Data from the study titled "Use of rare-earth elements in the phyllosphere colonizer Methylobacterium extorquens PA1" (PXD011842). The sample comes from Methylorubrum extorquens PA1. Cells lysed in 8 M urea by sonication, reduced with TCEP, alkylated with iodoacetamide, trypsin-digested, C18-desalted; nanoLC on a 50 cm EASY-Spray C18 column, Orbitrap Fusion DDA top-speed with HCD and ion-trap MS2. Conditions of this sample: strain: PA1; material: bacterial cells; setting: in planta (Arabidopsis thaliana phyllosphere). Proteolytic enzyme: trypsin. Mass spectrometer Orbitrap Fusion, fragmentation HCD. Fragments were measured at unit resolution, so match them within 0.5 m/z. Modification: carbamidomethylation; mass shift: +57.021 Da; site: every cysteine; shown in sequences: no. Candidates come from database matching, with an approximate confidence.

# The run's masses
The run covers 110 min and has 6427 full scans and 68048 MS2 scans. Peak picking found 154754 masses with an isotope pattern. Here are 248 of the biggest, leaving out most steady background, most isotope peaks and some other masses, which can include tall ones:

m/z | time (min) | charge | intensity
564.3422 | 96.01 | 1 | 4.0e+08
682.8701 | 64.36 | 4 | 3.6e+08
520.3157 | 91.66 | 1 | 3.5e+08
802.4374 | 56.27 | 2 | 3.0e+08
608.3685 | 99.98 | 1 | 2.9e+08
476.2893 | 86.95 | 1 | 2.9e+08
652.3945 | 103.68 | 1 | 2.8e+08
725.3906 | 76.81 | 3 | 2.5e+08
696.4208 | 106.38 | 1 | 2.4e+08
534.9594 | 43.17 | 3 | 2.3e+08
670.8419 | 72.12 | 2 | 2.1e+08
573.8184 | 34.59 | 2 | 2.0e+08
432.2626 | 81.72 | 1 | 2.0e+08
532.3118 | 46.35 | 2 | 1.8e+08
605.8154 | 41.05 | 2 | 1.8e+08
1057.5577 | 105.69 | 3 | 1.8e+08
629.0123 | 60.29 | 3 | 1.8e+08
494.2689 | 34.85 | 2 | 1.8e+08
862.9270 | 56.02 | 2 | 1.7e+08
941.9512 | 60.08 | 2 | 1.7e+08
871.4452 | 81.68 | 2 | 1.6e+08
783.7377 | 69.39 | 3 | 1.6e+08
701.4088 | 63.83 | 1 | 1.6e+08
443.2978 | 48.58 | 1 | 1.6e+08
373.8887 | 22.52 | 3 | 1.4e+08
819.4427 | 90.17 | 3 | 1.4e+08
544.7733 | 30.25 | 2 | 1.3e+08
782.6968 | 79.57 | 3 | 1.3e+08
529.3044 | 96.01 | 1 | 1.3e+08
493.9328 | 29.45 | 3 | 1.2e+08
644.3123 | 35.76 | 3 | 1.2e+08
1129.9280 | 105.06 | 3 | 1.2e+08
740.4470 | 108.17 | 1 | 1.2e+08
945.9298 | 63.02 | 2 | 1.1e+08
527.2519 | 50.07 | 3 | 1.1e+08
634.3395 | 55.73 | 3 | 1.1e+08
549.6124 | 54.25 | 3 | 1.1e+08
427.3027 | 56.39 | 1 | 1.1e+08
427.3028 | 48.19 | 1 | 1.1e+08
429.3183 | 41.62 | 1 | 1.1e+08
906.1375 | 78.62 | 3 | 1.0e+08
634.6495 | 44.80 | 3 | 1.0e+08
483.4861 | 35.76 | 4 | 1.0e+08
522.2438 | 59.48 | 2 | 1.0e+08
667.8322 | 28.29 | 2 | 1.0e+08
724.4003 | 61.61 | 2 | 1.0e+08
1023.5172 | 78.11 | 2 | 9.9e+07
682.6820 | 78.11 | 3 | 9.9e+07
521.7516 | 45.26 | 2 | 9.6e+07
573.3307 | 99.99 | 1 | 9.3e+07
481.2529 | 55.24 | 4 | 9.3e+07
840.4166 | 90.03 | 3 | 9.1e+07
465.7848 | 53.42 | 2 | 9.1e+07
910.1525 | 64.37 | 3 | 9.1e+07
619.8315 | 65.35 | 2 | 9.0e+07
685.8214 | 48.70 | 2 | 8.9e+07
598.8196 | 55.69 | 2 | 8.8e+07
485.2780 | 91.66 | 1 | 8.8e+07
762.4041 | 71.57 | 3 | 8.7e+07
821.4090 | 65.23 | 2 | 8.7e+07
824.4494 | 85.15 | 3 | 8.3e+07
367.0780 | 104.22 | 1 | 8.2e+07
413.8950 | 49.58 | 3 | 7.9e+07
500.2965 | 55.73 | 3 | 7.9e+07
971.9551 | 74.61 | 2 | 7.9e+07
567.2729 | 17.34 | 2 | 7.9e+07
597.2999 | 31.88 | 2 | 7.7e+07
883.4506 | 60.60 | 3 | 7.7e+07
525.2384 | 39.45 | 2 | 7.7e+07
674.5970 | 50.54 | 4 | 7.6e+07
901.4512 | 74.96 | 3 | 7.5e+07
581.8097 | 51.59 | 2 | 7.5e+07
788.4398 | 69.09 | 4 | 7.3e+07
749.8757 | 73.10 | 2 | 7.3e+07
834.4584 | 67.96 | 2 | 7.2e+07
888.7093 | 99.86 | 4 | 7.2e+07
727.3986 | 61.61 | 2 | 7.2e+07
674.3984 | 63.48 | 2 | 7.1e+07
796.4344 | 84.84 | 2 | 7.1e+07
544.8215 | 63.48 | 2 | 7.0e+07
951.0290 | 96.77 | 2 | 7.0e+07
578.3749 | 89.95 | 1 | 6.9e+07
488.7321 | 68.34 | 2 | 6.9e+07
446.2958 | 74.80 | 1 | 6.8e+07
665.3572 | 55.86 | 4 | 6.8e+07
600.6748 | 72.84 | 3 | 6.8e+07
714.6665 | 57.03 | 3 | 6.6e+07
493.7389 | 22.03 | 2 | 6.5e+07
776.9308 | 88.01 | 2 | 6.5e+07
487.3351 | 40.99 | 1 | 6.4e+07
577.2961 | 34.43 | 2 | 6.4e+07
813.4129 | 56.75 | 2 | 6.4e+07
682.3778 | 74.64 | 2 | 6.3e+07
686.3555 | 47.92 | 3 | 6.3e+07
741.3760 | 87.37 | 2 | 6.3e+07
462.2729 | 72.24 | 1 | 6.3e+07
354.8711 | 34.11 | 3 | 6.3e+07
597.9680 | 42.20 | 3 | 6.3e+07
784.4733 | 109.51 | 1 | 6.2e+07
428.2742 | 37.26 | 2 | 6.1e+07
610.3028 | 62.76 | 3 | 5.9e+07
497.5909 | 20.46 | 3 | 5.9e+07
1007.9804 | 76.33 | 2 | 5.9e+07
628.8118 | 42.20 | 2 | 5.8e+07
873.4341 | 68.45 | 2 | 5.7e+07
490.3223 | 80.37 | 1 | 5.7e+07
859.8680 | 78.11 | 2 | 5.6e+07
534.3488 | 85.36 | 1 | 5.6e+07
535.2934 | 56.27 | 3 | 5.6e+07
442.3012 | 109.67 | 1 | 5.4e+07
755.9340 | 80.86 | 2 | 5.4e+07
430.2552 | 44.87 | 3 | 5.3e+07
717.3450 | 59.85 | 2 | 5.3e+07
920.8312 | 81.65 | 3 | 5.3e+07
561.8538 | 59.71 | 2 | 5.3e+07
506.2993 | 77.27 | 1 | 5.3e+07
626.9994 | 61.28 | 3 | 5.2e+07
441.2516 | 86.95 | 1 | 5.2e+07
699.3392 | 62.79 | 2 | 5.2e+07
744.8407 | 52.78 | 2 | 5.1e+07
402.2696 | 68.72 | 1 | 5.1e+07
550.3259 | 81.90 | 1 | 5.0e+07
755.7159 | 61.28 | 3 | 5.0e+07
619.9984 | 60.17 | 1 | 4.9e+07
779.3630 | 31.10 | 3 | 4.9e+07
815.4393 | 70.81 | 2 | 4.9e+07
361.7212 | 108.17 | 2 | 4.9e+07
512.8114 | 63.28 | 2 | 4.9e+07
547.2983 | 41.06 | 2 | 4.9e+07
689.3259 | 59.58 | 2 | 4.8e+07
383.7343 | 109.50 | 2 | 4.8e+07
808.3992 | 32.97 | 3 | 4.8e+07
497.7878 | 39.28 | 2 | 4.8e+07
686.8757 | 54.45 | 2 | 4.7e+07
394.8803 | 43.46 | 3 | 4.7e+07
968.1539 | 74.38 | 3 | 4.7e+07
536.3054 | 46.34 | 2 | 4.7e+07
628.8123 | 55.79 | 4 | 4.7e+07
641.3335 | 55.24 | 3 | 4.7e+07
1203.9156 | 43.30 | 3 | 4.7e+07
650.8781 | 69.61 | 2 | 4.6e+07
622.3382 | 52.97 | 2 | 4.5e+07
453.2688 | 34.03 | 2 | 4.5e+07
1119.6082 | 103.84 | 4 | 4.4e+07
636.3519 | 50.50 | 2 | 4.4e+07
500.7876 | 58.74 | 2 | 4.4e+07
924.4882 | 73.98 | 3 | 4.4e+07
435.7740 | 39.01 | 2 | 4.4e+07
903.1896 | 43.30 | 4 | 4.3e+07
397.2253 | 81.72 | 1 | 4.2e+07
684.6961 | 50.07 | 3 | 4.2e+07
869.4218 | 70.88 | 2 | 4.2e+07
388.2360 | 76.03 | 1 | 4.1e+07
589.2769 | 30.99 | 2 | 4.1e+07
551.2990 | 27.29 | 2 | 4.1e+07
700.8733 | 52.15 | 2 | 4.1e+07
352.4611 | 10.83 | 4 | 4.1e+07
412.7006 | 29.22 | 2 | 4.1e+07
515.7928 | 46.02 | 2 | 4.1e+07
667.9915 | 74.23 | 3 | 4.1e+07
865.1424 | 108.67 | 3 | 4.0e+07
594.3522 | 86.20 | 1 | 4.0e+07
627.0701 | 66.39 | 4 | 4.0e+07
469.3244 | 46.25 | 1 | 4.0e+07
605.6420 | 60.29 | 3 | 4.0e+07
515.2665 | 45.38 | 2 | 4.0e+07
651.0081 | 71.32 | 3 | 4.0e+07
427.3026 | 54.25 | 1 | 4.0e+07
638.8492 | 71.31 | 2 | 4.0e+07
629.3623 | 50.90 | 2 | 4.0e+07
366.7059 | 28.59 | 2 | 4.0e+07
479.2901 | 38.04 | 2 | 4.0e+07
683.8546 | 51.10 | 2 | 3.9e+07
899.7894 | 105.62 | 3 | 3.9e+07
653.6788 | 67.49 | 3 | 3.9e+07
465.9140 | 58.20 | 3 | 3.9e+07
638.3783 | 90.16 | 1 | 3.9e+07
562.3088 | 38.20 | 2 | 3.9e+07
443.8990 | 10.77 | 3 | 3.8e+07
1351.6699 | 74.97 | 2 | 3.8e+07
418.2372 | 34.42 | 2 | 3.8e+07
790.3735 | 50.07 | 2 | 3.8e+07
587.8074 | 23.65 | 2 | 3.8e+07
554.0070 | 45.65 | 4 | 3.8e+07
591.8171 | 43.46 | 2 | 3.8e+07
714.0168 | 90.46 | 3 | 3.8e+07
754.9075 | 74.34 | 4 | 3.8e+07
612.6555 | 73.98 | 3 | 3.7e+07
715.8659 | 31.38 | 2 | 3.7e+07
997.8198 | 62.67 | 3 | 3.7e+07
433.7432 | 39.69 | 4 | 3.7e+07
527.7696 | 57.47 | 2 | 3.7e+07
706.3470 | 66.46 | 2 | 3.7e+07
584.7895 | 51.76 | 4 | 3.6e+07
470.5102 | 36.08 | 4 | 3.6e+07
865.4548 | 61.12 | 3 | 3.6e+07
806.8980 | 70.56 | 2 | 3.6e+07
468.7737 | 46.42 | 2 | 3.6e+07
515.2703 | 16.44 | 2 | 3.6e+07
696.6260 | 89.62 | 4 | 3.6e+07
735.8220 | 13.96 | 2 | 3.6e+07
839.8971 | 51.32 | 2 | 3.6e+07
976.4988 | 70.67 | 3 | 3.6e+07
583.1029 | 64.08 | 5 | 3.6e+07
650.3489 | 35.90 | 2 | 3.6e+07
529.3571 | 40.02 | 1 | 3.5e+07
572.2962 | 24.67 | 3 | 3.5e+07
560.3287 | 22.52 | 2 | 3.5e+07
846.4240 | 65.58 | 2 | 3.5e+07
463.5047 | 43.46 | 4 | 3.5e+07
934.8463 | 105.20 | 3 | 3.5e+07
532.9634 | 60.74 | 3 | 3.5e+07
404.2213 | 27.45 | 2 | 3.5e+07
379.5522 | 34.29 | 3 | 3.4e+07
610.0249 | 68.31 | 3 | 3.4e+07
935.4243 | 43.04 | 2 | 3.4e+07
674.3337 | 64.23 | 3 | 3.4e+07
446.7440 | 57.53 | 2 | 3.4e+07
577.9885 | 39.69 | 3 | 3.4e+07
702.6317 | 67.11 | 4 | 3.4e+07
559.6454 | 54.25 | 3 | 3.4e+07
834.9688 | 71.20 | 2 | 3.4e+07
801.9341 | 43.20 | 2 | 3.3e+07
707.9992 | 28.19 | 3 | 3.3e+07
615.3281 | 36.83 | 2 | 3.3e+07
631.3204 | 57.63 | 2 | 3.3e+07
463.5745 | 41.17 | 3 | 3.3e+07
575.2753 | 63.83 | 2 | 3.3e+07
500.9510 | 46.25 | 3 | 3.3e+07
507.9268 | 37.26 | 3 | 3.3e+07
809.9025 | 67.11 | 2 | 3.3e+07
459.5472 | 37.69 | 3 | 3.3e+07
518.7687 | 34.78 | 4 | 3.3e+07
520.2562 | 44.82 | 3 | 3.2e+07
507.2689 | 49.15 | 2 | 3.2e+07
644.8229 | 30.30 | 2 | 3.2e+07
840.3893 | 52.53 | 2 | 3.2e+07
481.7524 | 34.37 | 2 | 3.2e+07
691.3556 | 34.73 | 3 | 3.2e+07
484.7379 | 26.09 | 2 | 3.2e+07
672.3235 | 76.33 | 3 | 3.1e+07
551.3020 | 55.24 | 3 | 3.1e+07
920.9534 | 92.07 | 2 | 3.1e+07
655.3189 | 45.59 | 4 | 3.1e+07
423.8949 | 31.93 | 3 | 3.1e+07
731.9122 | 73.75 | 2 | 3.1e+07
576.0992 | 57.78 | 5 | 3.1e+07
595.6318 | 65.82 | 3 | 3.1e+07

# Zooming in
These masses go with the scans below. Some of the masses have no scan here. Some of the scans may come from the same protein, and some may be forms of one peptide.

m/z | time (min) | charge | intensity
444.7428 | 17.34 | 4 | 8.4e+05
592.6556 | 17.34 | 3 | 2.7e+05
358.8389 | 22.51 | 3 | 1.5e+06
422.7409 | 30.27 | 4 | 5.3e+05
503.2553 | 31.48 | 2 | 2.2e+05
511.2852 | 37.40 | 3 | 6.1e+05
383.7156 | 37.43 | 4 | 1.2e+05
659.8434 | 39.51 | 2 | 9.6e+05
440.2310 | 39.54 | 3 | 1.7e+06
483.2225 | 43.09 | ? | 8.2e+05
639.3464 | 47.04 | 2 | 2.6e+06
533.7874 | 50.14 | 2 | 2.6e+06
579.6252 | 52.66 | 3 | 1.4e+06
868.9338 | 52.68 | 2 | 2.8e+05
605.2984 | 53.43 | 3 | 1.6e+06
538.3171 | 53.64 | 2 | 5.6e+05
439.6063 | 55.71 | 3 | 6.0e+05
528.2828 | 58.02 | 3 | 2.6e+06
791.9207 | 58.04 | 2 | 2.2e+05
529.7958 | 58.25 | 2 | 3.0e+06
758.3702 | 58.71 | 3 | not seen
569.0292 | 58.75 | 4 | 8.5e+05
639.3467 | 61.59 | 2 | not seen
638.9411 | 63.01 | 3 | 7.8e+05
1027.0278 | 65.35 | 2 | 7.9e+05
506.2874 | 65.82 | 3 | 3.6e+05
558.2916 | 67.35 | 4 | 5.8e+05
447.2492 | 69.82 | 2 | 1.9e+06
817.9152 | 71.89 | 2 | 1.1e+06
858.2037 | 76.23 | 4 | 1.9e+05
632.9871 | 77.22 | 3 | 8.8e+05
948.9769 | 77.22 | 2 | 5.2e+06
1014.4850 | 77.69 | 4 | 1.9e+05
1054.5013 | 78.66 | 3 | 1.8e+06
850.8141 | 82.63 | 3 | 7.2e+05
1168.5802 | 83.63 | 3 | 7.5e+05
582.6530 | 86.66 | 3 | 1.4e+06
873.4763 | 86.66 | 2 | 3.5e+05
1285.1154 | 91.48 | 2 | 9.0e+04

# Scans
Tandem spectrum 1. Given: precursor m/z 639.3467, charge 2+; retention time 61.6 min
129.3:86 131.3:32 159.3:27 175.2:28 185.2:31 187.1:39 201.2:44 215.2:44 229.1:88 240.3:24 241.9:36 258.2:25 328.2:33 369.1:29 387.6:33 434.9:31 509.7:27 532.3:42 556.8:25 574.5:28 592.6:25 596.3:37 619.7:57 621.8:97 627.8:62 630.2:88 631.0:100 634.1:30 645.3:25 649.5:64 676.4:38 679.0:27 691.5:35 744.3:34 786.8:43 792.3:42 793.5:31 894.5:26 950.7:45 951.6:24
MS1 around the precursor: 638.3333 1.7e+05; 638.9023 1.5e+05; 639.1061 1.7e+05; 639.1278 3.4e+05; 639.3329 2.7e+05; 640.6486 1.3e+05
Marked peaks: 175.2 [y1 +R]; 532.3 [y5]; 645.3 [y6 +L]; 792.3 [y7 +F]; 229.1 [b2 +VE]; 328.2 [b3 +V]; 201.2 [a2]; 630.2 [precursor-H2O^2]
Proposed peptides:
- VEVSAFLTANAR - 95%
Source protein: 1,4-alpha-glucan branching enzyme GlgB (glgB, A0A2N9AQP5, Methylorubrum extorquens)

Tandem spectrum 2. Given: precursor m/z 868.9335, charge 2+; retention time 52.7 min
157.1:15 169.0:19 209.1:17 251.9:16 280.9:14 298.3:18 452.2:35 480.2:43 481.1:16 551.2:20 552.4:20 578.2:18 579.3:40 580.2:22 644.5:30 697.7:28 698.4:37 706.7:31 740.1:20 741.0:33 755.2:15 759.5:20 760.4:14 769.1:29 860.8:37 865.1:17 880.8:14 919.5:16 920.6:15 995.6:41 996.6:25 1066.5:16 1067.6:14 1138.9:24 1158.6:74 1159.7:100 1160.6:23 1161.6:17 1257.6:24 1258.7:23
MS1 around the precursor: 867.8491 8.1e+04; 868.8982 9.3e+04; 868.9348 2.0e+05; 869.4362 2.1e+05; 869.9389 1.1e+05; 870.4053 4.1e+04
Marked peaks: 995.6 [y9]; 1158.6 [y10 +Y]; 1257.6 [y11 +V]; 755.2 [y13^2 +NH]; 480.2 [b4]; 579.3 [b5 +V]; 157.1 [y1-H2O]; 452.2 [a4]; 551.2 [a5]; 860.8 [precursor-NH3^2]; 481.1 [b4 13C]; 996.6 [y9 13C]; 1258.7 [y11 13C]
Proposed peptides:
- DLNHVYTSTPALYSR - 90%
Source protein: 1,4-alpha-glucan branching enzyme GlgB (glgB, A0A2N9AQP5, Methylorubrum extorquens)

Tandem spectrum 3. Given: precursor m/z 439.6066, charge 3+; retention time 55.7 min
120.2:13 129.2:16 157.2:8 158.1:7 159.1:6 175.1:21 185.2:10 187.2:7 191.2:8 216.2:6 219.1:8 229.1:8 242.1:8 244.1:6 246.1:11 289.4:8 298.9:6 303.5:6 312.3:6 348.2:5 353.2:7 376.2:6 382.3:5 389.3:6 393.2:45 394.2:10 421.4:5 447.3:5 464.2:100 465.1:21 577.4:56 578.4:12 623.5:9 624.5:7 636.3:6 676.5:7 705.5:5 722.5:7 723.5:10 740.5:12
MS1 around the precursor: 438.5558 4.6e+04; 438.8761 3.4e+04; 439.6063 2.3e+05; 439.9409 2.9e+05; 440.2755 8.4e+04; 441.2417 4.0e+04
Marked peaks: 175.1 [y1 +R]; 246.1 [y2 +A]; 393.2 [y3 +F]; 464.2 [y4 +A]; 577.4 [y5 +I]; 676.5 [y6 +V]; 389.3 [y7^2 +T]; 242.1 [b2 +LK]; 740.5 [b7]; 157.2 [y1-H2O]; 229.1 [y2-NH3]; 376.2 [y3-NH3]; 623.5 [b6-H2O]; 722.5 [b7-H2O]; 120.2 [immonium F]; 394.2 [y3 13C]; 465.1 [y4 13C]; 578.4 [y5 13C]
Proposed peptides:
- LKLQGTVIAFAR - 99%
Source protein: Putative transcriptional regulator, TetR family (KEC54_21235, A0A1P8QQF8, Methylorubrum extorquens)

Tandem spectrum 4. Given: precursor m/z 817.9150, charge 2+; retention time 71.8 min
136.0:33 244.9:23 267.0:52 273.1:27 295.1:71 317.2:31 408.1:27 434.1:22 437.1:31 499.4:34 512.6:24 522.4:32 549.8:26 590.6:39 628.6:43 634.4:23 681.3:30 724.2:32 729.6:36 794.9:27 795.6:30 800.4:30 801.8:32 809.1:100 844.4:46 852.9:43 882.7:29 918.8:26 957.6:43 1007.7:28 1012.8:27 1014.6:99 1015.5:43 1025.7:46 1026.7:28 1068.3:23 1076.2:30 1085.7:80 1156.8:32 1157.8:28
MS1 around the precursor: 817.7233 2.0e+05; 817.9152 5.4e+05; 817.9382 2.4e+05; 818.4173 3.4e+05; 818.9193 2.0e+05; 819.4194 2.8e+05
Marked peaks: 499.4 [y5]; 628.6 [y6 +E]; 729.6 [y7 +T]; 844.4 [y8 +D]; 957.6 [y9 +I]; 1014.6 [y10 +G]; 1085.7 [y11 +A]; 1156.8 [y12 +A]; 295.1 [b2 +YM]; 408.1 [b3 +L]; 1007.7 [b10]; 267.0 [a2]; 809.1 [precursor-H2O^2]; 1015.5 [y10 13C]; 1157.8 [y12 13C]
Proposed peptides:
- YMLAAAGIDTEGPLGR - 99%
Source protein: Putative transcriptional regulator, TetR family (KEC54_21235, A0A1P8QQF8, Methylorubrum extorquens)

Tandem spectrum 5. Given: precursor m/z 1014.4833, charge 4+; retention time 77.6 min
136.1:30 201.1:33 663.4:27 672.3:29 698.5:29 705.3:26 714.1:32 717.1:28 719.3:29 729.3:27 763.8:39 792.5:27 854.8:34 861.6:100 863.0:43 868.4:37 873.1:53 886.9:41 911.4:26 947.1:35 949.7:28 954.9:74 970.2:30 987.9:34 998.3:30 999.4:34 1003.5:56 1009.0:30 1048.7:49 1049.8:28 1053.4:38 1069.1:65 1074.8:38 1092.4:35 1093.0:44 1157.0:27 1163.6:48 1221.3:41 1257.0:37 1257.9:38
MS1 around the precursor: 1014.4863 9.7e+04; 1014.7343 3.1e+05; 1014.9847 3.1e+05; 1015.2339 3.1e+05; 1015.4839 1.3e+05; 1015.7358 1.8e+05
Marked peaks: 861.6 [y17^2]; 998.3 [y19^2 +SW]; 1048.7 [y20^2 +T]; 1092.4 [y21^2 +S]; 1157.0 [y22^2 +E]; 1221.3 [y23^2 +E]; 1257.0 [y24^2 +A]; 672.3 [b13^2]; 1074.8 [b21^2]; 663.4 [b6-NH3 or b13-H2O^2]; 136.1 [immonium Y]
Proposed peptides:
- TNEATYSHAPGTITVAEESTSWPGVSHPTYTGGLGFGFK - 90%
Source protein: 1,4-alpha-glucan branching enzyme GlgB (glgB, A0A2N9AQP5, Methylorubrum extorquens)

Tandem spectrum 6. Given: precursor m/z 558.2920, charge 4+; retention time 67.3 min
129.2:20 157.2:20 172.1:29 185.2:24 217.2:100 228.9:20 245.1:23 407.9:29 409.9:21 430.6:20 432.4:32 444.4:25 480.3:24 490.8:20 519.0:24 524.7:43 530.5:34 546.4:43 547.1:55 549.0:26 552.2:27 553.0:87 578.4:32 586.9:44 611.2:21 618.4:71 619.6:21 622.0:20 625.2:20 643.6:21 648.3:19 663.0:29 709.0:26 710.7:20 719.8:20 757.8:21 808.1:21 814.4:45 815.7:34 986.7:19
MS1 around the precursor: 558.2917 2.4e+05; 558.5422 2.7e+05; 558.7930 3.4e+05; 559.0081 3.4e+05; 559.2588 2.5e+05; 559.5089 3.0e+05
Marked peaks: 432.4 [y3 +QER]; 618.4 [y4 +W]; 814.4 [y6 +PV]; 407.9 [y6^2]; 986.7 [y8 +GD]; 549.0 [y14^3]; 625.2 [y16^3 +VE]; 663.0 [y17^3 +L]; 245.1 [b2 +MI]; 709.0 [b13^2]; 757.8 [b14^2 +P]; 157.2 [y1-H2O]; 217.2 [a2]
Proposed peptides:
- MILVEHTLGHLGDPVWQER - 90%
Source protein: Urease accessory protein UreE (ureE, B7KRX9, Methylorubrum extorquens)

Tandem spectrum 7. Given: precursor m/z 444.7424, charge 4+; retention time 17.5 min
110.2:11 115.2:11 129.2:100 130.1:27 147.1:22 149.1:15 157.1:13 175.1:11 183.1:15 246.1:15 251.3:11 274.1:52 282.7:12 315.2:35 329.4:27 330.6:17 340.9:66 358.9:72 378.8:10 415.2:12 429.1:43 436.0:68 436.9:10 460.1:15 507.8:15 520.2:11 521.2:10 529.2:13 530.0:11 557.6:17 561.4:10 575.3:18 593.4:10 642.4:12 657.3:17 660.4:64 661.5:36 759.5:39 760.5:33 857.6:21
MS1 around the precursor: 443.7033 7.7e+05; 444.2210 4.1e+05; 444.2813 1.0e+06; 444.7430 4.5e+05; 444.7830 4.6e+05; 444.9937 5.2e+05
Marked peaks: 857.6 [y8]; 529.2 [y10^2 +QA]; 557.6 [y11^2 +G]; 507.8 [y15^3]; 575.3 [b6-NH3]; 460.1 [y4 or b10^2]; 110.2 [immonium H]
Proposed peptides:
- AAIHQAAGQAPATKGDRL - 90%
Source protein: Oxidoreductase, 2Fe-2S subunit (TK0001_0782, A0A2N9AJ47, Methylorubrum extorquens)

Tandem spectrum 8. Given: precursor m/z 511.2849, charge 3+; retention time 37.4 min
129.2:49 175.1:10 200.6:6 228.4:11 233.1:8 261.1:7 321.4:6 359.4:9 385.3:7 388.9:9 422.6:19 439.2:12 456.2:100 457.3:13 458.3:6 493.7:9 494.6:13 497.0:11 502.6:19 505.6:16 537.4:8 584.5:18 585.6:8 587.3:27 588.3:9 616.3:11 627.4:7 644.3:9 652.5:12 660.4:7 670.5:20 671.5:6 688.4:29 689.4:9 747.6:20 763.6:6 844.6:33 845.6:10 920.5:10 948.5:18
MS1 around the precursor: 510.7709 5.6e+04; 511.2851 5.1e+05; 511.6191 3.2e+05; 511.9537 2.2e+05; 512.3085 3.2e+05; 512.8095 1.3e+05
Marked peaks: 175.1 [y1 +R]; 359.4 [y3 +AL]; 584.5 [y5 +KP]; 747.6 [y6 +Y]; 844.6 [y7 +P]; 385.3 [b3 +RLD]; 948.5 [b8]; 129.2 [a1]; 660.4 [a6]; 439.2 [b4-NH3 or y4-NH3]; 456.2 [b4 or y4]; 587.3 [b5 or b10^2]; 670.5 [b12-H2O^2 or b6-H2O]; 688.4 [b6 or y12^2]; 505.6 [precursor-H2O^3]; 585.6 [y5 13C]; 845.6 [y7 13C]
Proposed peptides:
- RLDAMTPYKPALR - 99%
Source protein: Putative transcriptional regulator, TetR family (KEC54_21235, A0A1P8QQF8, Methylorubrum extorquens)

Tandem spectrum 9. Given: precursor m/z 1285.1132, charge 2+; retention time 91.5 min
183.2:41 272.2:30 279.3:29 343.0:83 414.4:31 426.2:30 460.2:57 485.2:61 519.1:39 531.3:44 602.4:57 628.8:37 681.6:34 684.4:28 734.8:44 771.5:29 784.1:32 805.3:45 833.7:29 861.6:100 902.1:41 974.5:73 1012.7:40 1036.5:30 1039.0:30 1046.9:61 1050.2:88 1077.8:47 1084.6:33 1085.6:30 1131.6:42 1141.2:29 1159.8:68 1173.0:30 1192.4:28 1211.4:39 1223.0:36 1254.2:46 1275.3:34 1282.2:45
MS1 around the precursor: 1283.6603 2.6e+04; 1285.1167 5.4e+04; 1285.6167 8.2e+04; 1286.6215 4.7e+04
Marked peaks: 460.2 [y4]; 531.3 [y5 +A]; 602.4 [y6 +A]; 861.6 [y8 +MQ]; 974.5 [y9 +I]; 1159.8 [y11 +GQ]; 343.0 [b3 +DLN]
Proposed peptides:
- DLNVAQCGYCQTGQIMQAASLLK - 90%
Source protein: Oxidoreductase, 2Fe-2S subunit (TK0001_0782, A0A2N9AJ47, Methylorubrum extorquens)

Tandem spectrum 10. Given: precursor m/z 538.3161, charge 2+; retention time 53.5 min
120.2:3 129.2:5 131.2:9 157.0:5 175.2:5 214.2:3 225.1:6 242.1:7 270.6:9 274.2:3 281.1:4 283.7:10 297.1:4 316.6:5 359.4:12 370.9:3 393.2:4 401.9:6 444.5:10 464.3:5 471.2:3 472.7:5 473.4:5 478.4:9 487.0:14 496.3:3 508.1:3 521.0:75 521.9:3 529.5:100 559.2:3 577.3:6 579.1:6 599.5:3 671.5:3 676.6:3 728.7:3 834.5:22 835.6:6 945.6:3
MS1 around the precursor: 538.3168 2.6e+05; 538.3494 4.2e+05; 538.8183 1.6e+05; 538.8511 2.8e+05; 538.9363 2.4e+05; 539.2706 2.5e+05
Relative to scan 3, this peptide measures about 241.18 Da lighter. Shared peaks include scan 3's y1, y3, y4, y5 and y6.
Marked peaks: 175.2 [y1 +R]; 393.2 [y3 +FA]; 464.3 [y4 +A]; 577.3 [y5 +I]; 676.6 [y6 +V]; 834.5 [y8 +GT]; 242.1 [b2 +LQ]; 945.6 [y9-NH3]; 225.1 [b2-NH3]; 281.1 [b3-H2O]; 214.2 [a2]; 529.5 [precursor-H2O^2]; 120.2 [immonium F]; 835.6 [y8 13C]
Proposed peptides:
- LQGTVIAFAR - 99%
Source protein: Putative transcriptional regulator, TetR family (KEC54_21235, A0A1P8QQF8, Methylorubrum extorquens)

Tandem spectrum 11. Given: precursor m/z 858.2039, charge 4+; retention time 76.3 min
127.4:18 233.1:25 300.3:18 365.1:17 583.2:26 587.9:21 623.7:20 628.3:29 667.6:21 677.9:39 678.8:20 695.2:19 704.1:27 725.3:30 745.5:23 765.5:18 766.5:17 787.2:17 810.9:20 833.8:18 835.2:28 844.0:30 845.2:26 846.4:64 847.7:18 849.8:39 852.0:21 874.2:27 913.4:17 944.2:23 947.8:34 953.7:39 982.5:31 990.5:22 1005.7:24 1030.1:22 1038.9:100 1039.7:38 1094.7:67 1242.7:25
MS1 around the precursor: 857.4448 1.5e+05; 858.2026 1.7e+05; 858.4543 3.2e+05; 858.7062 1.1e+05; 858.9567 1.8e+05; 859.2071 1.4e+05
Marked peaks: 745.5 [y7]; 846.4 [y8 +T]; 947.8 [y9 +T]; 1094.7 [y10 +F]; 677.9 [y12^2 +PY]; 667.6 [b6]; 704.1 [b13^2]; 874.2 [b17^2]; 583.2 [b17^3]; 1038.9 [b21^2]; 725.3 [b22^3 +P]; 1005.7 [b9-H2O]; 944.2 [b19-H2O^2]
Proposed peptides:
- (-17.03)-QPALHHLDKGQVVVLAGGTGNPYFTTDTAAVLR - 90%
Source protein: Uridylate kinase (pyrH, B7KZG2, Methylorubrum extorquens)

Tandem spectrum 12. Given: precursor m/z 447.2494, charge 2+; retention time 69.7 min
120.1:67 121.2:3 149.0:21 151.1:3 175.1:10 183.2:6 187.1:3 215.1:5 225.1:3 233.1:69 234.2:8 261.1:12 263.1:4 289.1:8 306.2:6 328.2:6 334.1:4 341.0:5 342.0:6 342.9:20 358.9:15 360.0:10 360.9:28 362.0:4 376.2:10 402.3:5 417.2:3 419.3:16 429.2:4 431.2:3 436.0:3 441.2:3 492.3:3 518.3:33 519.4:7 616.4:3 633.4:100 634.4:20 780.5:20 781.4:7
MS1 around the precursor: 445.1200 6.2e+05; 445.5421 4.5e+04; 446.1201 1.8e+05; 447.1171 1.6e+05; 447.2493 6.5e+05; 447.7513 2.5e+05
Marked peaks: 175.1 [y1 +R]; 306.2 [y2 +M]; 419.3 [y3 +L]; 518.3 [y4 +V]; 633.4 [y5 +D]; 780.5 [y6 +F]; 261.1 [b2 +LF]; 376.2 [b3 +D]; 289.1 [y2-NH3]; 402.3 [y3-NH3]; 616.4 [y5-NH3]; 233.1 [a2]; 120.1 [immonium F]; 519.4 [y4 13C]; 634.4 [y5 13C]; 781.4 [y6 13C]
Proposed peptides:
- LFDVLMR - 99%
Source protein: Putative transcriptional regulator, TetR family (KEC54_21235, A0A1P8QQF8, Methylorubrum extorquens)

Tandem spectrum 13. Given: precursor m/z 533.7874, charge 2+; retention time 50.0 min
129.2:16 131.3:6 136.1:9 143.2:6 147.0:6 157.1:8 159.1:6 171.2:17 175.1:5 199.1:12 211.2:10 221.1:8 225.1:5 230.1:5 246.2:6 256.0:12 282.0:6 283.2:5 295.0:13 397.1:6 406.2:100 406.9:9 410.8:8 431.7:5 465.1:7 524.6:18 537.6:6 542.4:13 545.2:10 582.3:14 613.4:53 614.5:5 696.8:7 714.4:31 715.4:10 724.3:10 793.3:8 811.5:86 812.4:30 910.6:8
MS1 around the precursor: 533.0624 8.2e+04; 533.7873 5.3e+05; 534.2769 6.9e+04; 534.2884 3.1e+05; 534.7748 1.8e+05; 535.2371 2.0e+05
Marked peaks: 175.1 [y1 +R]; 542.4 [y4 +GFY]; 613.4 [y5 +A]; 714.4 [y6 +T]; 811.5 [y7 +P]; 406.2 [y7^2]; 910.6 [y8 +V]; 256.0 [b3 +VGV]; 582.3 [b7]; 129.2 [a2]; 136.1 [immonium Y]; 614.5 [y5 13C]; 715.4 [y6 13C]; 812.4 [y7 13C]
Proposed peptides:
- VGVPTAGFYR - 99%
Source protein: 1,4-alpha-glucan branching enzyme GlgB (glgB, A0A2N9AQP5, Methylorubrum extorquens)

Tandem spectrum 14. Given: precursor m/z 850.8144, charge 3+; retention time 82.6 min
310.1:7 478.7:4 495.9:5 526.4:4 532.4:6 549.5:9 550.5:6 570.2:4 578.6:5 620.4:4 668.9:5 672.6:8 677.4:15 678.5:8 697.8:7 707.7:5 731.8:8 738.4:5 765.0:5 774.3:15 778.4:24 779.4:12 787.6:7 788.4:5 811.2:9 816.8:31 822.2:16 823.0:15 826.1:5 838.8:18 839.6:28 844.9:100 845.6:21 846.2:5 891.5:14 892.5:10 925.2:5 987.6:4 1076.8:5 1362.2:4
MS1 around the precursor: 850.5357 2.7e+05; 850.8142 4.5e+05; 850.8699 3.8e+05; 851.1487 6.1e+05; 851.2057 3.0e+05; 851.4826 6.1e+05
Marked peaks: 549.5 [y5]; 620.4 [y6 +A]; 677.4 [y7 +G]; 778.4 [y8 +T]; 787.6 [y16^2]; 526.4 [b5]; 738.4 [b15^2]; 774.3 [b16^2 +A]; 532.4 [y5-NH3]; 987.6 [y10-NH3]; 310.1 [b3-H2O]; 672.6 [b14-H2O^2]; 765.0 [b16-H2O^2]; 891.5 [y9 or y18^2]; 844.9 [precursor-H2O^3]; 678.5 [y7 13C]; 779.4 [y8 13C]
Proposed peptides:
- LTIVVGSVHAPSSINAILTGASVSTR - 90%
Source protein: Uridylate kinase (pyrH, B7KZG2, Methylorubrum extorquens)

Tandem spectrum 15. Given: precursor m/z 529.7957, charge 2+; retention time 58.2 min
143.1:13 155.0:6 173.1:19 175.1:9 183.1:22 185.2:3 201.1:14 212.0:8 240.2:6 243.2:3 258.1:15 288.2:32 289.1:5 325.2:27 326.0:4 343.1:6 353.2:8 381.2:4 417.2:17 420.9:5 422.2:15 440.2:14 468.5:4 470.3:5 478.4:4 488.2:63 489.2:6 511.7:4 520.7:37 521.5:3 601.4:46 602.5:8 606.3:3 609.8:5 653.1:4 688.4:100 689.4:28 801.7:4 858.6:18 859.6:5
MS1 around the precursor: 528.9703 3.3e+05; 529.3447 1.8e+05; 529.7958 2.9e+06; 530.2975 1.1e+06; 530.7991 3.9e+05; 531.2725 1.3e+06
Marked peaks: 175.1 [y1 +R]; 288.2 [y2 +L]; 417.2 [y3 +E]; 488.2 [y4 +A]; 601.4 [y5 +L]; 688.4 [y6 +S]; 858.6 [y8 +GL]; 201.1 [b2 +EA]; 258.1 [b3 +G]; 470.3 [y4-H2O]; 183.1 [b2-H2O]; 240.2 [b3-H2O]; 353.2 [b4-H2O]; 440.2 [b5-H2O]; 173.1 [a2]; 343.1 [a4]; 520.7 [precursor-H2O^2]; 489.2 [y4 13C]; 602.5 [y5 13C]; 689.4 [y6 13C]; 859.6 [y8 13C]
Proposed peptides:
- EAGLSLAELR - 99%
Source protein: Putative transcriptional regulator, TetR family (KEC54_21235, A0A1P8QQF8, Methylorubrum extorquens)

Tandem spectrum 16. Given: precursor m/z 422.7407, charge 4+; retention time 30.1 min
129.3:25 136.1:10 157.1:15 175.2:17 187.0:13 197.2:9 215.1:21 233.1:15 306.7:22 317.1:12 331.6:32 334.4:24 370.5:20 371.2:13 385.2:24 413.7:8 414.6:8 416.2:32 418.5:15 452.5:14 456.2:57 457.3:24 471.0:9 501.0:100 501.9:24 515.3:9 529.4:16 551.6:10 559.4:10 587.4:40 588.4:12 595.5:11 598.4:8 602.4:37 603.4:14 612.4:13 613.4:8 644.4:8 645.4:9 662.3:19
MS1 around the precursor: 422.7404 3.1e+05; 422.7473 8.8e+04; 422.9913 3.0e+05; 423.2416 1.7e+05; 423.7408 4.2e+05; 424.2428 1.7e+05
Relative to scan 8, this peptide measures about 156.10 Da heavier. Recurring here: scan 8's b3 and y1. Moved by the same mass: scan 8's y3 to 515.3 (y4 here).
Marked peaks: 175.2 [y1 +R]; 515.3 [y4 +ALR]; 612.4 [y5 +P]; 452.5 [y7^2 +YK]; 501.0 [y8^2 +P]; 551.6 [y9^2 +T]; 385.2 [b3 +RLD]; 456.2 [b4 +A]; 157.1 [y1-H2O]; 595.5 [y5-NH3]; 129.3 [a1]; 587.4 [b5 or b10^2]; 418.5 [precursor-H2O^4]; 136.1 [immonium Y]; 457.3 [b4 13C]
Proposed peptides:
- RLDAMTPYKPALRR - 99%
Source protein: Putative transcriptional regulator, TetR family (KEC54_21235, A0A1P8QQF8, Methylorubrum extorquens)

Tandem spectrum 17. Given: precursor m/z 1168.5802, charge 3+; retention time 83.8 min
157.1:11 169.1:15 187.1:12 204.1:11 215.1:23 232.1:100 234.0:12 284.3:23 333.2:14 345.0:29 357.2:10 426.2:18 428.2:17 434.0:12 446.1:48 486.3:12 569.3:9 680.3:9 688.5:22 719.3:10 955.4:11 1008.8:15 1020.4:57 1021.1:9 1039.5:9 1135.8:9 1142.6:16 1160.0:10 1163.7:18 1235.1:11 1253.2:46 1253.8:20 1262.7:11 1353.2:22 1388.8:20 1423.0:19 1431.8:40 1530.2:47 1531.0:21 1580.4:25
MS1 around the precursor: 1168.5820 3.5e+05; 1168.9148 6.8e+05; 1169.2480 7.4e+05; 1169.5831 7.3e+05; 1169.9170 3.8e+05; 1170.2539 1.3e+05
Marked peaks: 1163.7 [y10]; 688.5 [y12^2 +PD]; 1160.0 [y21^2]; 1431.8 [y27^2]; 1530.2 [y29^2 +PV]; 1020.4 [y29^3]; 1580.4 [y30^2 +T]; 232.1 [b2 +AC]; 345.0 [b3 +I]; 446.1 [b4 +T]; 157.1 [y1-H2O]; 204.1 [a2]; 428.2 [b4-H2O or y7^2]; 1039.5 [b11-H2O or y19^2]; 1423.0 [b28^2 or y27-H2O^2]
Proposed peptides:
- ACITPVSAAEGQEITTIEGLSPDGNHPVQVAWR - 90%
Source protein: Oxidoreductase, 2Fe-2S subunit (TK0001_0782, A0A2N9AJ47, Methylorubrum extorquens)

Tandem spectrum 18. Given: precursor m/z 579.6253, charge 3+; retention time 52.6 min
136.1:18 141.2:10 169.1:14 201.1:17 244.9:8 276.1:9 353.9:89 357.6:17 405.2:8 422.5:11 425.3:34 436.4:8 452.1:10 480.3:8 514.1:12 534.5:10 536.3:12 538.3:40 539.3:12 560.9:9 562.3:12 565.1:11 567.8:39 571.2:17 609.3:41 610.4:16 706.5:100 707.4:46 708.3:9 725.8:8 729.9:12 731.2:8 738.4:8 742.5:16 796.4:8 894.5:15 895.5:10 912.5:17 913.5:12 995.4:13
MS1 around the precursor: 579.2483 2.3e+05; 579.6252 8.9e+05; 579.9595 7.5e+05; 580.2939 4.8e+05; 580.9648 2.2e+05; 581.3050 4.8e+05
Marked peaks: 425.3 [y3 +YSR]; 538.3 [y4 +L]; 609.3 [y5 +A]; 706.5 [y6 +P]; 353.9 [y6^2]; 894.5 [y8 +ST]; 995.4 [y9 +T]; 480.3 [b4]; 422.5 [b7^2 +VYT]; 565.1 [b10^2 +STP]; 738.4 [b13^2 +ALY]; 562.3 [b5-NH3]; 912.5 [b8-H2O]; 201.1 [a2]; 136.1 [immonium Y]; 539.3 [y4 13C]; 610.4 [y5 13C]; 707.4 [y6 13C]; 895.5 [y8 13C]; 913.5 [b8-H2O 13C]
Proposed peptides:
- DLNHVYTSTPALYSR - 99%
Source protein: 1,4-alpha-glucan branching enzyme GlgB (glgB, A0A2N9AQP5, Methylorubrum extorquens)

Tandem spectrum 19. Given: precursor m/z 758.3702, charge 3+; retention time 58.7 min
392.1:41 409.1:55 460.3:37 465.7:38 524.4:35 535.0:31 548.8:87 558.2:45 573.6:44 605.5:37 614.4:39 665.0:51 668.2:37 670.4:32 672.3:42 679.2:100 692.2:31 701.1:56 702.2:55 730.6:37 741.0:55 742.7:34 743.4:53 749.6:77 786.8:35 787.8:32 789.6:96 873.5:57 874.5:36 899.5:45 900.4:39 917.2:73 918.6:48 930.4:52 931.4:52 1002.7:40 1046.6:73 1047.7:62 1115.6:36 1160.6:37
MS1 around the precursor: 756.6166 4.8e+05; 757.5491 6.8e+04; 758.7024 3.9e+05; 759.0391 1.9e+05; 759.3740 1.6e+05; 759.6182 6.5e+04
Marked peaks: 460.3 [y4]; 573.6 [y5 +I]; 789.6 [y7 +SE]; 1046.6 [y9 +EQ]; 672.3 [y12^2 +PSL]; 701.1 [y13^2 +G]; 409.1 [b3 +RHD]; 873.5 [b7]; 930.4 [b8 +G]; 558.2 [b10^2 +PS]; 614.4 [b11^2 +L]; 679.2 [b12^2 +E]; 786.8 [b14^2 +QS]; 605.5 [b16^3 or b11-H2O^2]; 874.5 [b7 13C]; 1047.7 [y9 13C]
Proposed peptides:
- RHDPYGFGPSLEQSEIDGLR - 99%
Source protein: 1,4-alpha-glucan branching enzyme GlgB (glgB, A0A2N9AQP5, Methylorubrum extorquens)

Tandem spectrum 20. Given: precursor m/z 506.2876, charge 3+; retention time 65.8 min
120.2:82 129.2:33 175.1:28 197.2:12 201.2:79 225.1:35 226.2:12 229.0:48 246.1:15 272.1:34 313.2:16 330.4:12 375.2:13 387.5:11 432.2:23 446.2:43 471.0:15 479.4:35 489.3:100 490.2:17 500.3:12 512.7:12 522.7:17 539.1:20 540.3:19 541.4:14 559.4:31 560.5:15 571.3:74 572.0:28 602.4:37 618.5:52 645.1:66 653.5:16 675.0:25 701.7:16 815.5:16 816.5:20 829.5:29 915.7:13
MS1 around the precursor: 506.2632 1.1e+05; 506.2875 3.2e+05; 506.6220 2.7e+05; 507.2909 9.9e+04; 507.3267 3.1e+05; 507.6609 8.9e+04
Marked peaks: 175.1 [y1 +R]; 375.2 [y3 +LS]; 432.2 [y4 +G]; 489.3 [y5 +G]; 602.4 [y6 +L]; 829.5 [y9 +GAV]; 479.4 [y10^2 +K]; 522.7 [y11^2 +S]; 571.3 [y12^2 +P]; 645.1 [y13^2 +F]; 229.0 [b2 +DL]; 816.5 [b8]; 572.0 [b12^2]; 201.2 [a2]; 701.7 [y14^2 or y7]; 500.3 [precursor-H2O^3]; 120.2 [immonium F]; 490.2 [y5 13C]
Proposed peptides:
- DLFPSKGAVLGGLSR - 99%
Source protein: Putative transcriptional regulator, TetR family (KEC54_21235, A0A1P8QQF8, Methylorubrum extorquens)

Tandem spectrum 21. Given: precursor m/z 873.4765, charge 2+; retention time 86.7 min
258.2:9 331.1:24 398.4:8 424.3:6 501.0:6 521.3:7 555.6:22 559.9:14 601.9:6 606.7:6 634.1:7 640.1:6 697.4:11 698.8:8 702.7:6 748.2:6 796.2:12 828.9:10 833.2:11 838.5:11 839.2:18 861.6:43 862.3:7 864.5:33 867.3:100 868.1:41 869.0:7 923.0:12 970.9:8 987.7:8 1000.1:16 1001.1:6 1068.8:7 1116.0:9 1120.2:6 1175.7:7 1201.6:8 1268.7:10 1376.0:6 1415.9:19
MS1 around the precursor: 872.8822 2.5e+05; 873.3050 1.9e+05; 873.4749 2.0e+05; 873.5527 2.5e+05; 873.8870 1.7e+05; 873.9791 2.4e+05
Compared with scan 15, this peptide measures about 687.36 Da heavier. Recurring here: scan 15's b3. Moved by the same mass: that scan's y1 to 862.3 (y7 here), y4 to 1175.7 (y10 here).
Marked peaks: 331.1 [y3 +PSK]; 862.3 [y7]; 1175.7 [y10 +AEL]; 258.2 [b3 +EAG]; 1268.7 [b12]; 1415.9 [b13 +F]; 864.5 [precursor-H2O^2]
Proposed peptides:
- EAGLSLAELRDLFPSK - 90%
Source protein: Putative transcriptional regulator, TetR family (KEC54_21235, A0A1P8QQF8, Methylorubrum extorquens)

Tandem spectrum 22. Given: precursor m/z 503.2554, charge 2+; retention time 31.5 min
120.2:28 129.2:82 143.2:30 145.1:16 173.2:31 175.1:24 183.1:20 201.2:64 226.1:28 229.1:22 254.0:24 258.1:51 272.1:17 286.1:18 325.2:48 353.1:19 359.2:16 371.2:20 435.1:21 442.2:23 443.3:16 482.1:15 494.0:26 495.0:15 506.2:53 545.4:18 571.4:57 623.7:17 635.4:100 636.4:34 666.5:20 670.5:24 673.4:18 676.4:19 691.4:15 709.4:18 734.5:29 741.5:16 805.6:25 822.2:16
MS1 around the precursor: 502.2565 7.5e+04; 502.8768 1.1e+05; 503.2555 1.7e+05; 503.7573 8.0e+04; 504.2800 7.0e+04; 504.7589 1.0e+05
Marked peaks: 175.1 [y1 +R]; 435.1 [y3 +LM(+15.99)]; 506.2 [y4 +A]; 635.4 [y5 +E]; 734.5 [y6 +V]; 805.6 [y7 +A]; 201.2 [b2 +EA]; 272.1 [b3 +A]; 371.2 [b4 +V]; 571.4 [b6 +EA]; 183.1 [b2-H2O]; 254.0 [b3-H2O]; 353.1 [b4-H2O]; 666.5 [b7-H2O]; 173.2 [a2]; 636.4 [y5 13C]
Proposed peptides:
- EAAVEALM(+15.99)R - 99%
Source protein: Putative transcriptional regulator, TetR family (KEC54_21235, A0A1P8QQF8, Methylorubrum extorquens)

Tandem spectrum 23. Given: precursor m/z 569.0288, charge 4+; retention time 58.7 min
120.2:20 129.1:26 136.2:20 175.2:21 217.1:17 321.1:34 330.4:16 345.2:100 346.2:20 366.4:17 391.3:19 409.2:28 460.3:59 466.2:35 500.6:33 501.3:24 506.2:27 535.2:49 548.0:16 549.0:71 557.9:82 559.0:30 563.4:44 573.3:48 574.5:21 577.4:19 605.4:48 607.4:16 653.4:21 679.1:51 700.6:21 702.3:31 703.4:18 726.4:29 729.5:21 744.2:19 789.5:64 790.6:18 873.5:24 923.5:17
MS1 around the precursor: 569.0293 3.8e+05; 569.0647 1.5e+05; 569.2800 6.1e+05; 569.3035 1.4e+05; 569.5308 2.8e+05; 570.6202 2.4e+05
Same neutral mass as scan 19, at another charge and at about the same time. Shared peaks include scan 19's b3, b7, b10^2, b12^2, y4, y5 and y7.
Marked peaks: 175.2 [y1 +R]; 345.2 [y3 +GL]; 460.3 [y4 +D]; 573.3 [y5 +I]; 702.3 [y6 +E]; 789.5 [y7 +S]; 409.2 [b3 +RHD]; 506.2 [b4 +P]; 726.4 [b6 +YG]; 873.5 [b7 +F]; 466.2 [b8^2 +G]; 557.9 [b10^2 +PS]; 679.1 [b12^2 +LE]; 391.3 [b3-H2O]; 549.0 [b10-H2O^2]; 129.1 [a1]; 605.4 [b16^3 or b11-H2O^2]; 120.2 [immonium F]; 136.2 [immonium Y]; 574.5 [y5 13C]; 703.4 [y6 13C]; 790.6 [y7 13C]
Proposed peptides:
- RHDPYGFGPSLEQSEIDGLR - 99%
Source protein: 1,4-alpha-glucan branching enzyme GlgB (glgB, A0A2N9AQP5, Methylorubrum extorquens)

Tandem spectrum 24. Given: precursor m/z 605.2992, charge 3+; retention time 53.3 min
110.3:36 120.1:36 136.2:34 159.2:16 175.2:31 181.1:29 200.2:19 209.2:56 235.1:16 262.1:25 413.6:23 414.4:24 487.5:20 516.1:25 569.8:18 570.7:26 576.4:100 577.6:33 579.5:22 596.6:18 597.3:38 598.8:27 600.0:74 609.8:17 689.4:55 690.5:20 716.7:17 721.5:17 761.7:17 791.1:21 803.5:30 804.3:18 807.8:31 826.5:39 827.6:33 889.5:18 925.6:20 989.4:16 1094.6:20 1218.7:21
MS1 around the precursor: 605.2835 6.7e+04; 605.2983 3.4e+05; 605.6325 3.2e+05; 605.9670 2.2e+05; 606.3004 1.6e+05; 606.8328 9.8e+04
Marked peaks: 175.2 [y1 +R]; 576.4 [y5]; 689.4 [y6 +L]; 826.5 [y7 +H]; 925.6 [y8 +V]; 609.8 [y10^2 +YE]; 803.5 [y14^2]; 209.2 [b2 +HA]; 597.3 [b6]; 889.5 [b8 +YE]; 262.1 [b3-H2O]; 181.1 [a2]; 413.6 [b11^3 or y7^2]; 110.3 [immonium H]; 136.2 [immonium Y]; 159.2 [immonium W]; 577.6 [y5 13C]; 690.5 [y6 13C]
Proposed peptides:
- HAAMSVYEVHLGSWAR - 90%
Source protein: 1,4-alpha-glucan branching enzyme GlgB (glgB, A0A2N9AQP5, Methylorubrum extorquens)

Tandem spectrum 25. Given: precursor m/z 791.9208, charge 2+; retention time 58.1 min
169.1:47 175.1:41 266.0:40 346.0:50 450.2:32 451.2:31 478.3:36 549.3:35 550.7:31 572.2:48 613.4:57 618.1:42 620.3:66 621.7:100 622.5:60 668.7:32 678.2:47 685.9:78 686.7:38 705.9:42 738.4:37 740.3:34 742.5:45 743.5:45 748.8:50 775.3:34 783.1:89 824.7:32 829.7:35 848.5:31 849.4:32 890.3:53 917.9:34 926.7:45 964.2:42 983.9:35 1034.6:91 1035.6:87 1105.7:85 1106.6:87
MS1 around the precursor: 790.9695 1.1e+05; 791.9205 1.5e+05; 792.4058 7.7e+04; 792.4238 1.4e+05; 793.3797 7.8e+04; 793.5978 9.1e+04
Marked peaks: 175.1 [y1 +R]; 450.2 [y4 +AGF]; 620.3 [y6 +GI]; 848.5 [y8 +LD]; 1034.6 [y10 +GE]; 1105.7 [y11 +A]; 685.9 [y14^2 +GAH]; 742.5 [y15^2 +L]; 478.3 [b5]; 549.3 [b6 +A]; 783.1 [precursor-H2O^2]
Proposed peptides:
- VLGAHAGELDGIAGFR - 99%
Source protein: 1,4-alpha-glucan branching enzyme GlgB (glgB, A0A2N9AQP5, Methylorubrum extorquens)

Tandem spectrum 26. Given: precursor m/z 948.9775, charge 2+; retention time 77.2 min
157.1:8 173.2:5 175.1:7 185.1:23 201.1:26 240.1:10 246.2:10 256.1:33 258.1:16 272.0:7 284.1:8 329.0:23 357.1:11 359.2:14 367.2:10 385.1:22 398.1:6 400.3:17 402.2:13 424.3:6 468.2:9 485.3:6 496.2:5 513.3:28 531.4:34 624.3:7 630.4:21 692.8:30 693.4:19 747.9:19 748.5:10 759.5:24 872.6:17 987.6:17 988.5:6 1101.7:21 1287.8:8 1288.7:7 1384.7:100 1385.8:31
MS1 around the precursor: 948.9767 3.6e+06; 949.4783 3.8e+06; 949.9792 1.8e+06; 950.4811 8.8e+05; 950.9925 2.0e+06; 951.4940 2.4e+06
Marked peaks: 175.1 [y1 +R]; 246.2 [y2 +A]; 359.2 [y3 +I]; 531.4 [y5 +GD]; 630.4 [y6 +V]; 759.5 [y7 +E]; 872.6 [y8 +I]; 987.6 [y9 +D]; 1101.7 [y10 +N]; 1287.8 [y11 +W]; 1384.7 [y12 +P]; 692.8 [y12^2]; 185.1 [b2 +LA]; 256.1 [b3 +A]; 385.1 [b4 +E]; 513.3 [b5 +Q]; 747.9 [y13-H2O^2]; 367.2 [b4-H2O]; 496.2 [b5-NH3]; 357.1 [a4]; 485.3 [a5]; 988.5 [y9 13C]; 1288.7 [y11 13C]; 1385.8 [y12 13C]
Proposed peptides:
- LAAEQPWNDIEVGDIAR - 99%
Source protein: Putative transcriptional regulator, TetR family (KEC54_21235, A0A1P8QQF8, Methylorubrum extorquens)

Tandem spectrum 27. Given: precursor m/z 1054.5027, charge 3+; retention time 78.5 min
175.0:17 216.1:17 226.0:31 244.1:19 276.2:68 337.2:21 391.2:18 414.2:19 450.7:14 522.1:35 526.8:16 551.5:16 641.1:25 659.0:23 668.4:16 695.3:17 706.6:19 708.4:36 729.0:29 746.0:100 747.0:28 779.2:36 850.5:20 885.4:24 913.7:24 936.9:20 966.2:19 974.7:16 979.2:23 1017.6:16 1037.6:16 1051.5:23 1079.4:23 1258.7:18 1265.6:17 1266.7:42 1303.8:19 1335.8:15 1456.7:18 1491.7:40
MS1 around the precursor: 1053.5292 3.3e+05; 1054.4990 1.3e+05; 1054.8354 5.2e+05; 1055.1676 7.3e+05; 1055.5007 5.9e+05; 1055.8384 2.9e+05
Marked peaks: 175.0 [y1 +R]; 276.2 [y2 +T]; 391.2 [y3 +D]; 522.1 [y4 +M]; 708.4 [y5 +W]; 779.2 [y6 +A]; 850.5 [y7 +A]; 1079.4 [y9 +ND]; 1265.6 [y10 +W]; 746.0 [y12^2 +PQ]; 337.2 [b3 +AQH]; 1017.6 [b10]; 1258.7 [b12 +LQ]; 885.4 [b17^2]
Proposed peptides:
- AQHPPQTASVLQGLNEPQWNDAAWMDTR - 99%
Source protein: 1,4-alpha-glucan branching enzyme GlgB (glgB, A0A2N9AQP5, Methylorubrum extorquens)

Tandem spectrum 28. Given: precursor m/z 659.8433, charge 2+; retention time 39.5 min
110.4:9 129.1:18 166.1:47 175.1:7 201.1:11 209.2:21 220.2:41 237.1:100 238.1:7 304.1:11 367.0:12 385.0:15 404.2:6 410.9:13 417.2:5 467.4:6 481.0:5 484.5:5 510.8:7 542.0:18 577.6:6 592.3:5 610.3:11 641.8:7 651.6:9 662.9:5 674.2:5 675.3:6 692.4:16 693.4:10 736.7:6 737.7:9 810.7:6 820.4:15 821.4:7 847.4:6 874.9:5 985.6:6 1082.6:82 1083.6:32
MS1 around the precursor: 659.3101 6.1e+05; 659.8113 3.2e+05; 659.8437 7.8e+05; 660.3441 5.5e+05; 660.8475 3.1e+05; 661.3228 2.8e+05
Marked peaks: 404.2 [y4]; 985.6 [y9]; 1082.6 [y10 +P]; 542.0 [y10^2]; 610.3 [y11^2 +H]; 237.1 [b2 +VH]; 129.1 [y1-H2O]; 209.2 [a2]; 651.6 [precursor-NH3^2]; 110.4 [immonium H]; 1083.6 [y10 13C]
Proposed peptides:
- VHPDGFYVASVK - 90%
Source protein: 1,4-alpha-glucan branching enzyme GlgB (glgB, A0A2N9AQP5, Methylorubrum extorquens)

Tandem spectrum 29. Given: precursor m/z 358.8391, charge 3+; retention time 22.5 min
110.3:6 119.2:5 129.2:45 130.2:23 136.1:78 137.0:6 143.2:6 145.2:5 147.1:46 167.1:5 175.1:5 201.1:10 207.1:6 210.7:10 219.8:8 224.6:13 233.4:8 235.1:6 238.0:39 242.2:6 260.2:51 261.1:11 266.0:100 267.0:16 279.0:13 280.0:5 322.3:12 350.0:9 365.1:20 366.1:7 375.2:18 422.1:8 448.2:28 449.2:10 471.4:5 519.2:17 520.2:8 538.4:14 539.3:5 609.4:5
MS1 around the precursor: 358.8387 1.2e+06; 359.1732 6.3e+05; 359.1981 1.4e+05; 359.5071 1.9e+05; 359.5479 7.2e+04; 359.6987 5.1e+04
Marked peaks: no assignments
Proposed peptides: not identified

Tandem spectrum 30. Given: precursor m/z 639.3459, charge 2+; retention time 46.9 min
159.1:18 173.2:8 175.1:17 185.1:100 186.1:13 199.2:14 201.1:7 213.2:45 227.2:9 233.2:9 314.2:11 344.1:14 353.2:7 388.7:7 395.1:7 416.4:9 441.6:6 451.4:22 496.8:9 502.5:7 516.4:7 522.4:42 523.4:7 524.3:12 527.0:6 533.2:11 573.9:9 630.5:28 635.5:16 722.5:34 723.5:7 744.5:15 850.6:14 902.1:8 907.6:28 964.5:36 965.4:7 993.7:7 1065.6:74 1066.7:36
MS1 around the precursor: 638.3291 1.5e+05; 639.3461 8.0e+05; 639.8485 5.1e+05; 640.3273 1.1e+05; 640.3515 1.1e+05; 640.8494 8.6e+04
Marked peaks: 175.1 [y1 +R]; 451.4 [y3 +FE]; 522.4 [y4 +A]; 635.5 [y5 +I]; 722.5 [y6 +S]; 850.6 [y7 +Q]; 907.6 [y8 +G]; 964.5 [y9 +G]; 1065.6 [y10 +T]; 213.2 [b2 +LV]; 314.2 [b3 +T]; 573.9 [y11-H2O^2]; 185.1 [a2]; 630.5 [precursor-H2O^2]; 523.4 [y4 13C]; 723.5 [y6 13C]; 965.4 [y9 13C]; 1066.7 [y10 13C]
Proposed peptides:
- LVTGGQSIAFER - 99%
Source protein: 1,4-alpha-glucan branching enzyme GlgB (glgB, A0A2N9AQP5, Methylorubrum extorquens)

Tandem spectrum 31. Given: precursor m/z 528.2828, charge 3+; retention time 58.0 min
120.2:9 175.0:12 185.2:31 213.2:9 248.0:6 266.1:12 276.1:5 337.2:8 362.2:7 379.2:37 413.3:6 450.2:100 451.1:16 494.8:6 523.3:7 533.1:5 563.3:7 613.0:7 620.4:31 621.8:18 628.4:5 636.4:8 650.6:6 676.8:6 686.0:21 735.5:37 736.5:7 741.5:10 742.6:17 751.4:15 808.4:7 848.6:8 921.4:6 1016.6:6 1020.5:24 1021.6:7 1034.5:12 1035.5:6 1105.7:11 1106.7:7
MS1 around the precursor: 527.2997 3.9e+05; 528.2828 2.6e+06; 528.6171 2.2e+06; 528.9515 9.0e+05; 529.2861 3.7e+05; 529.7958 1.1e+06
The same neutral mass as scan 25, in a different charge state and at about the same time. Recurring here: that scan's y1, y4, y6, y10, y11, y14^2 and y15^2.
Marked peaks: 175.0 [y1 +R]; 379.2 [y3 +GF]; 450.2 [y4 +A]; 563.3 [y5 +I]; 620.4 [y6 +G]; 1034.5 [y10]; 1105.7 [y11 +A]; 621.8 [y12^2 +H]; 686.0 [y14^2 +GA]; 742.6 [y15^2 +L]; 213.2 [b2 +VL]; 1020.5 [b11]; 362.2 [y3-NH3]; 1016.6 [y10-H2O]; 613.0 [y12-H2O^2]; 676.8 [y14-H2O^2]; 185.2 [a2]; 735.5 [y7 or b8]; 848.6 [y8 or b9]; 120.2 [immonium F]; 451.1 [y4 13C]; 1021.6 [b11 13C]; 1035.5 [y10 13C]; 1106.7 [y11 13C]
Proposed peptides:
- VLGAHAGELDGIAGFR - 99%
Source protein: 1,4-alpha-glucan branching enzyme GlgB (glgB, A0A2N9AQP5, Methylorubrum extorquens)

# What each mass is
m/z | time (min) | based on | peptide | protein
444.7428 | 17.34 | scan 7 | AAIHQAAGQAPATKGDRL | Oxidoreductase, 2Fe-2S subunit (A0A2N9AJ47)
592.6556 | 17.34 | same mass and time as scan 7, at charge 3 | AAIHQAAGQAPATKGDRL | Oxidoreductase, 2Fe-2S subunit (A0A2N9AJ47)
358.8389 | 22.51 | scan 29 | not assigned | -
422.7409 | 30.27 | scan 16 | RLDAMTPYKPALRR | Putative transcriptional regulator, TetR family (A0A1P8QQF8)
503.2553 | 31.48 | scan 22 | EAAVEALM(+15.99)R | Putative transcriptional regulator, TetR family (A0A1P8QQF8)
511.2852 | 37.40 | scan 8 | RLDAMTPYKPALR | Putative transcriptional regulator, TetR family (A0A1P8QQF8)
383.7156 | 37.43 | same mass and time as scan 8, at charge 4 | RLDAMTPYKPALR | Putative transcriptional regulator, TetR family (A0A1P8QQF8)
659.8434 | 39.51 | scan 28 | VHPDGFYVASVK | glgB
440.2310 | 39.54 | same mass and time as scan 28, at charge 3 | VHPDGFYVASVK | glgB
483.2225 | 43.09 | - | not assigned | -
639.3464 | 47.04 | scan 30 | LVTGGQSIAFER | glgB
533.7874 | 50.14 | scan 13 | VGVPTAGFYR | glgB
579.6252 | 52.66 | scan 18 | DLNHVYTSTPALYSR | glgB
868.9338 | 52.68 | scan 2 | DLNHVYTSTPALYSR | glgB
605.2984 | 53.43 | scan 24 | HAAMSVYEVHLGSWAR | glgB
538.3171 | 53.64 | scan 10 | LQGTVIAFAR | Putative transcriptional regulator, TetR family (A0A1P8QQF8)
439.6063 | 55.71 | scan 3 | LKLQGTVIAFAR | Putative transcriptional regulator, TetR family (A0A1P8QQF8)
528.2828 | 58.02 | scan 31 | VLGAHAGELDGIAGFR | glgB
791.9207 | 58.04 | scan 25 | VLGAHAGELDGIAGFR | glgB
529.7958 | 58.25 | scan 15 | EAGLSLAELR | Putative transcriptional regulator, TetR family (A0A1P8QQF8)
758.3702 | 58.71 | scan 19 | RHDPYGFGPSLEQSEIDGLR | glgB
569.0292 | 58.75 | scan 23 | RHDPYGFGPSLEQSEIDGLR | glgB
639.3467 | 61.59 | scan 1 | VEVSAFLTANAR | glgB
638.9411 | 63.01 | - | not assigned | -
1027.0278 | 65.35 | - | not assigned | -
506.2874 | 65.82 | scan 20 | DLFPSKGAVLGGLSR | Putative transcriptional regulator, TetR family (A0A1P8QQF8)
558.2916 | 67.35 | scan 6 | MILVEHTLGHLGDPVWQER | ureE
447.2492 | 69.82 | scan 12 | LFDVLMR | Putative transcriptional regulator, TetR family (A0A1P8QQF8)
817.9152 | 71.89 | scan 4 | YMLAAAGIDTEGPLGR | Putative transcriptional regulator, TetR family (A0A1P8QQF8)
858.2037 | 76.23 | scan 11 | (-17.03)-QPALHHLDKGQVVVLAGGTGNPYFTTDTAAVLR | pyrH
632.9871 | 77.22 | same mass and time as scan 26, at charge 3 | LAAEQPWNDIEVGDIAR | Putative transcriptional regulator, TetR family (A0A1P8QQF8)
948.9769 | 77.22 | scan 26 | LAAEQPWNDIEVGDIAR | Putative transcriptional regulator, TetR family (A0A1P8QQF8)
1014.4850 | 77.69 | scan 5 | TNEATYSHAPGTITVAEESTSWPGVSHPTYTGGLGFGFK | glgB
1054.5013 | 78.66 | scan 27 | AQHPPQTASVLQGLNEPQWNDAAWMDTR | glgB
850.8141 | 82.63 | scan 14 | LTIVVGSVHAPSSINAILTGASVSTR | pyrH
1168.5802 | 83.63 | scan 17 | ACITPVSAAEGQEITTIEGLSPDGNHPVQVAWR | Oxidoreductase, 2Fe-2S subunit (A0A2N9AJ47)
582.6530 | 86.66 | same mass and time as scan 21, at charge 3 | EAGLSLAELRDLFPSK | Putative transcriptional regulator, TetR family (A0A1P8QQF8)
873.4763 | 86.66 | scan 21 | EAGLSLAELRDLFPSK | Putative transcriptional regulator, TetR family (A0A1P8QQF8)
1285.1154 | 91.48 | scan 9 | DLNVAQCGYCQTGQIMQAASLLK | Oxidoreductase, 2Fe-2S subunit (A0A2N9AJ47)

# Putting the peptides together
- Scans 1, 2, 5, 13, 18, 19, 23, 24, 25, 27, 28, 30 and 31: 10 peptides of 1,4-alpha-glucan branching enzyme GlgB (glgB, A0A2N9AQP5, Methylorubrum extorquens). These scans cover residues 103-126, 147-166, 176-191, 263-290, 297-312, 438-449, 500-538, 661-675 and 724-733 of its 784 residues.
- Scans 3, 4, 8, 10, 12, 15, 16, 20, 21, 22 and 26: 11 peptides of Putative transcriptional regulator, TetR family (KEC54_21235, A0A1P8QQF8, Methylorubrum extorquens). These scans cover residues 35-85, 108-128 and 153-180 of its 257 residues.
- Scans 7, 9 and 17: 3 peptides of Oxidoreductase, 2Fe-2S subunit (TK0001_0782, A0A2N9AJ47, Methylorubrum extorquens). These scans cover residues 60-115 and 144-161 of its 161 residues.
- Scans 11 and 14: 2 peptides of Uridylate kinase (pyrH, B7KZG2, Methylorubrum extorquens). These scans cover residues 119-151 and 212-237 of its 240 residues.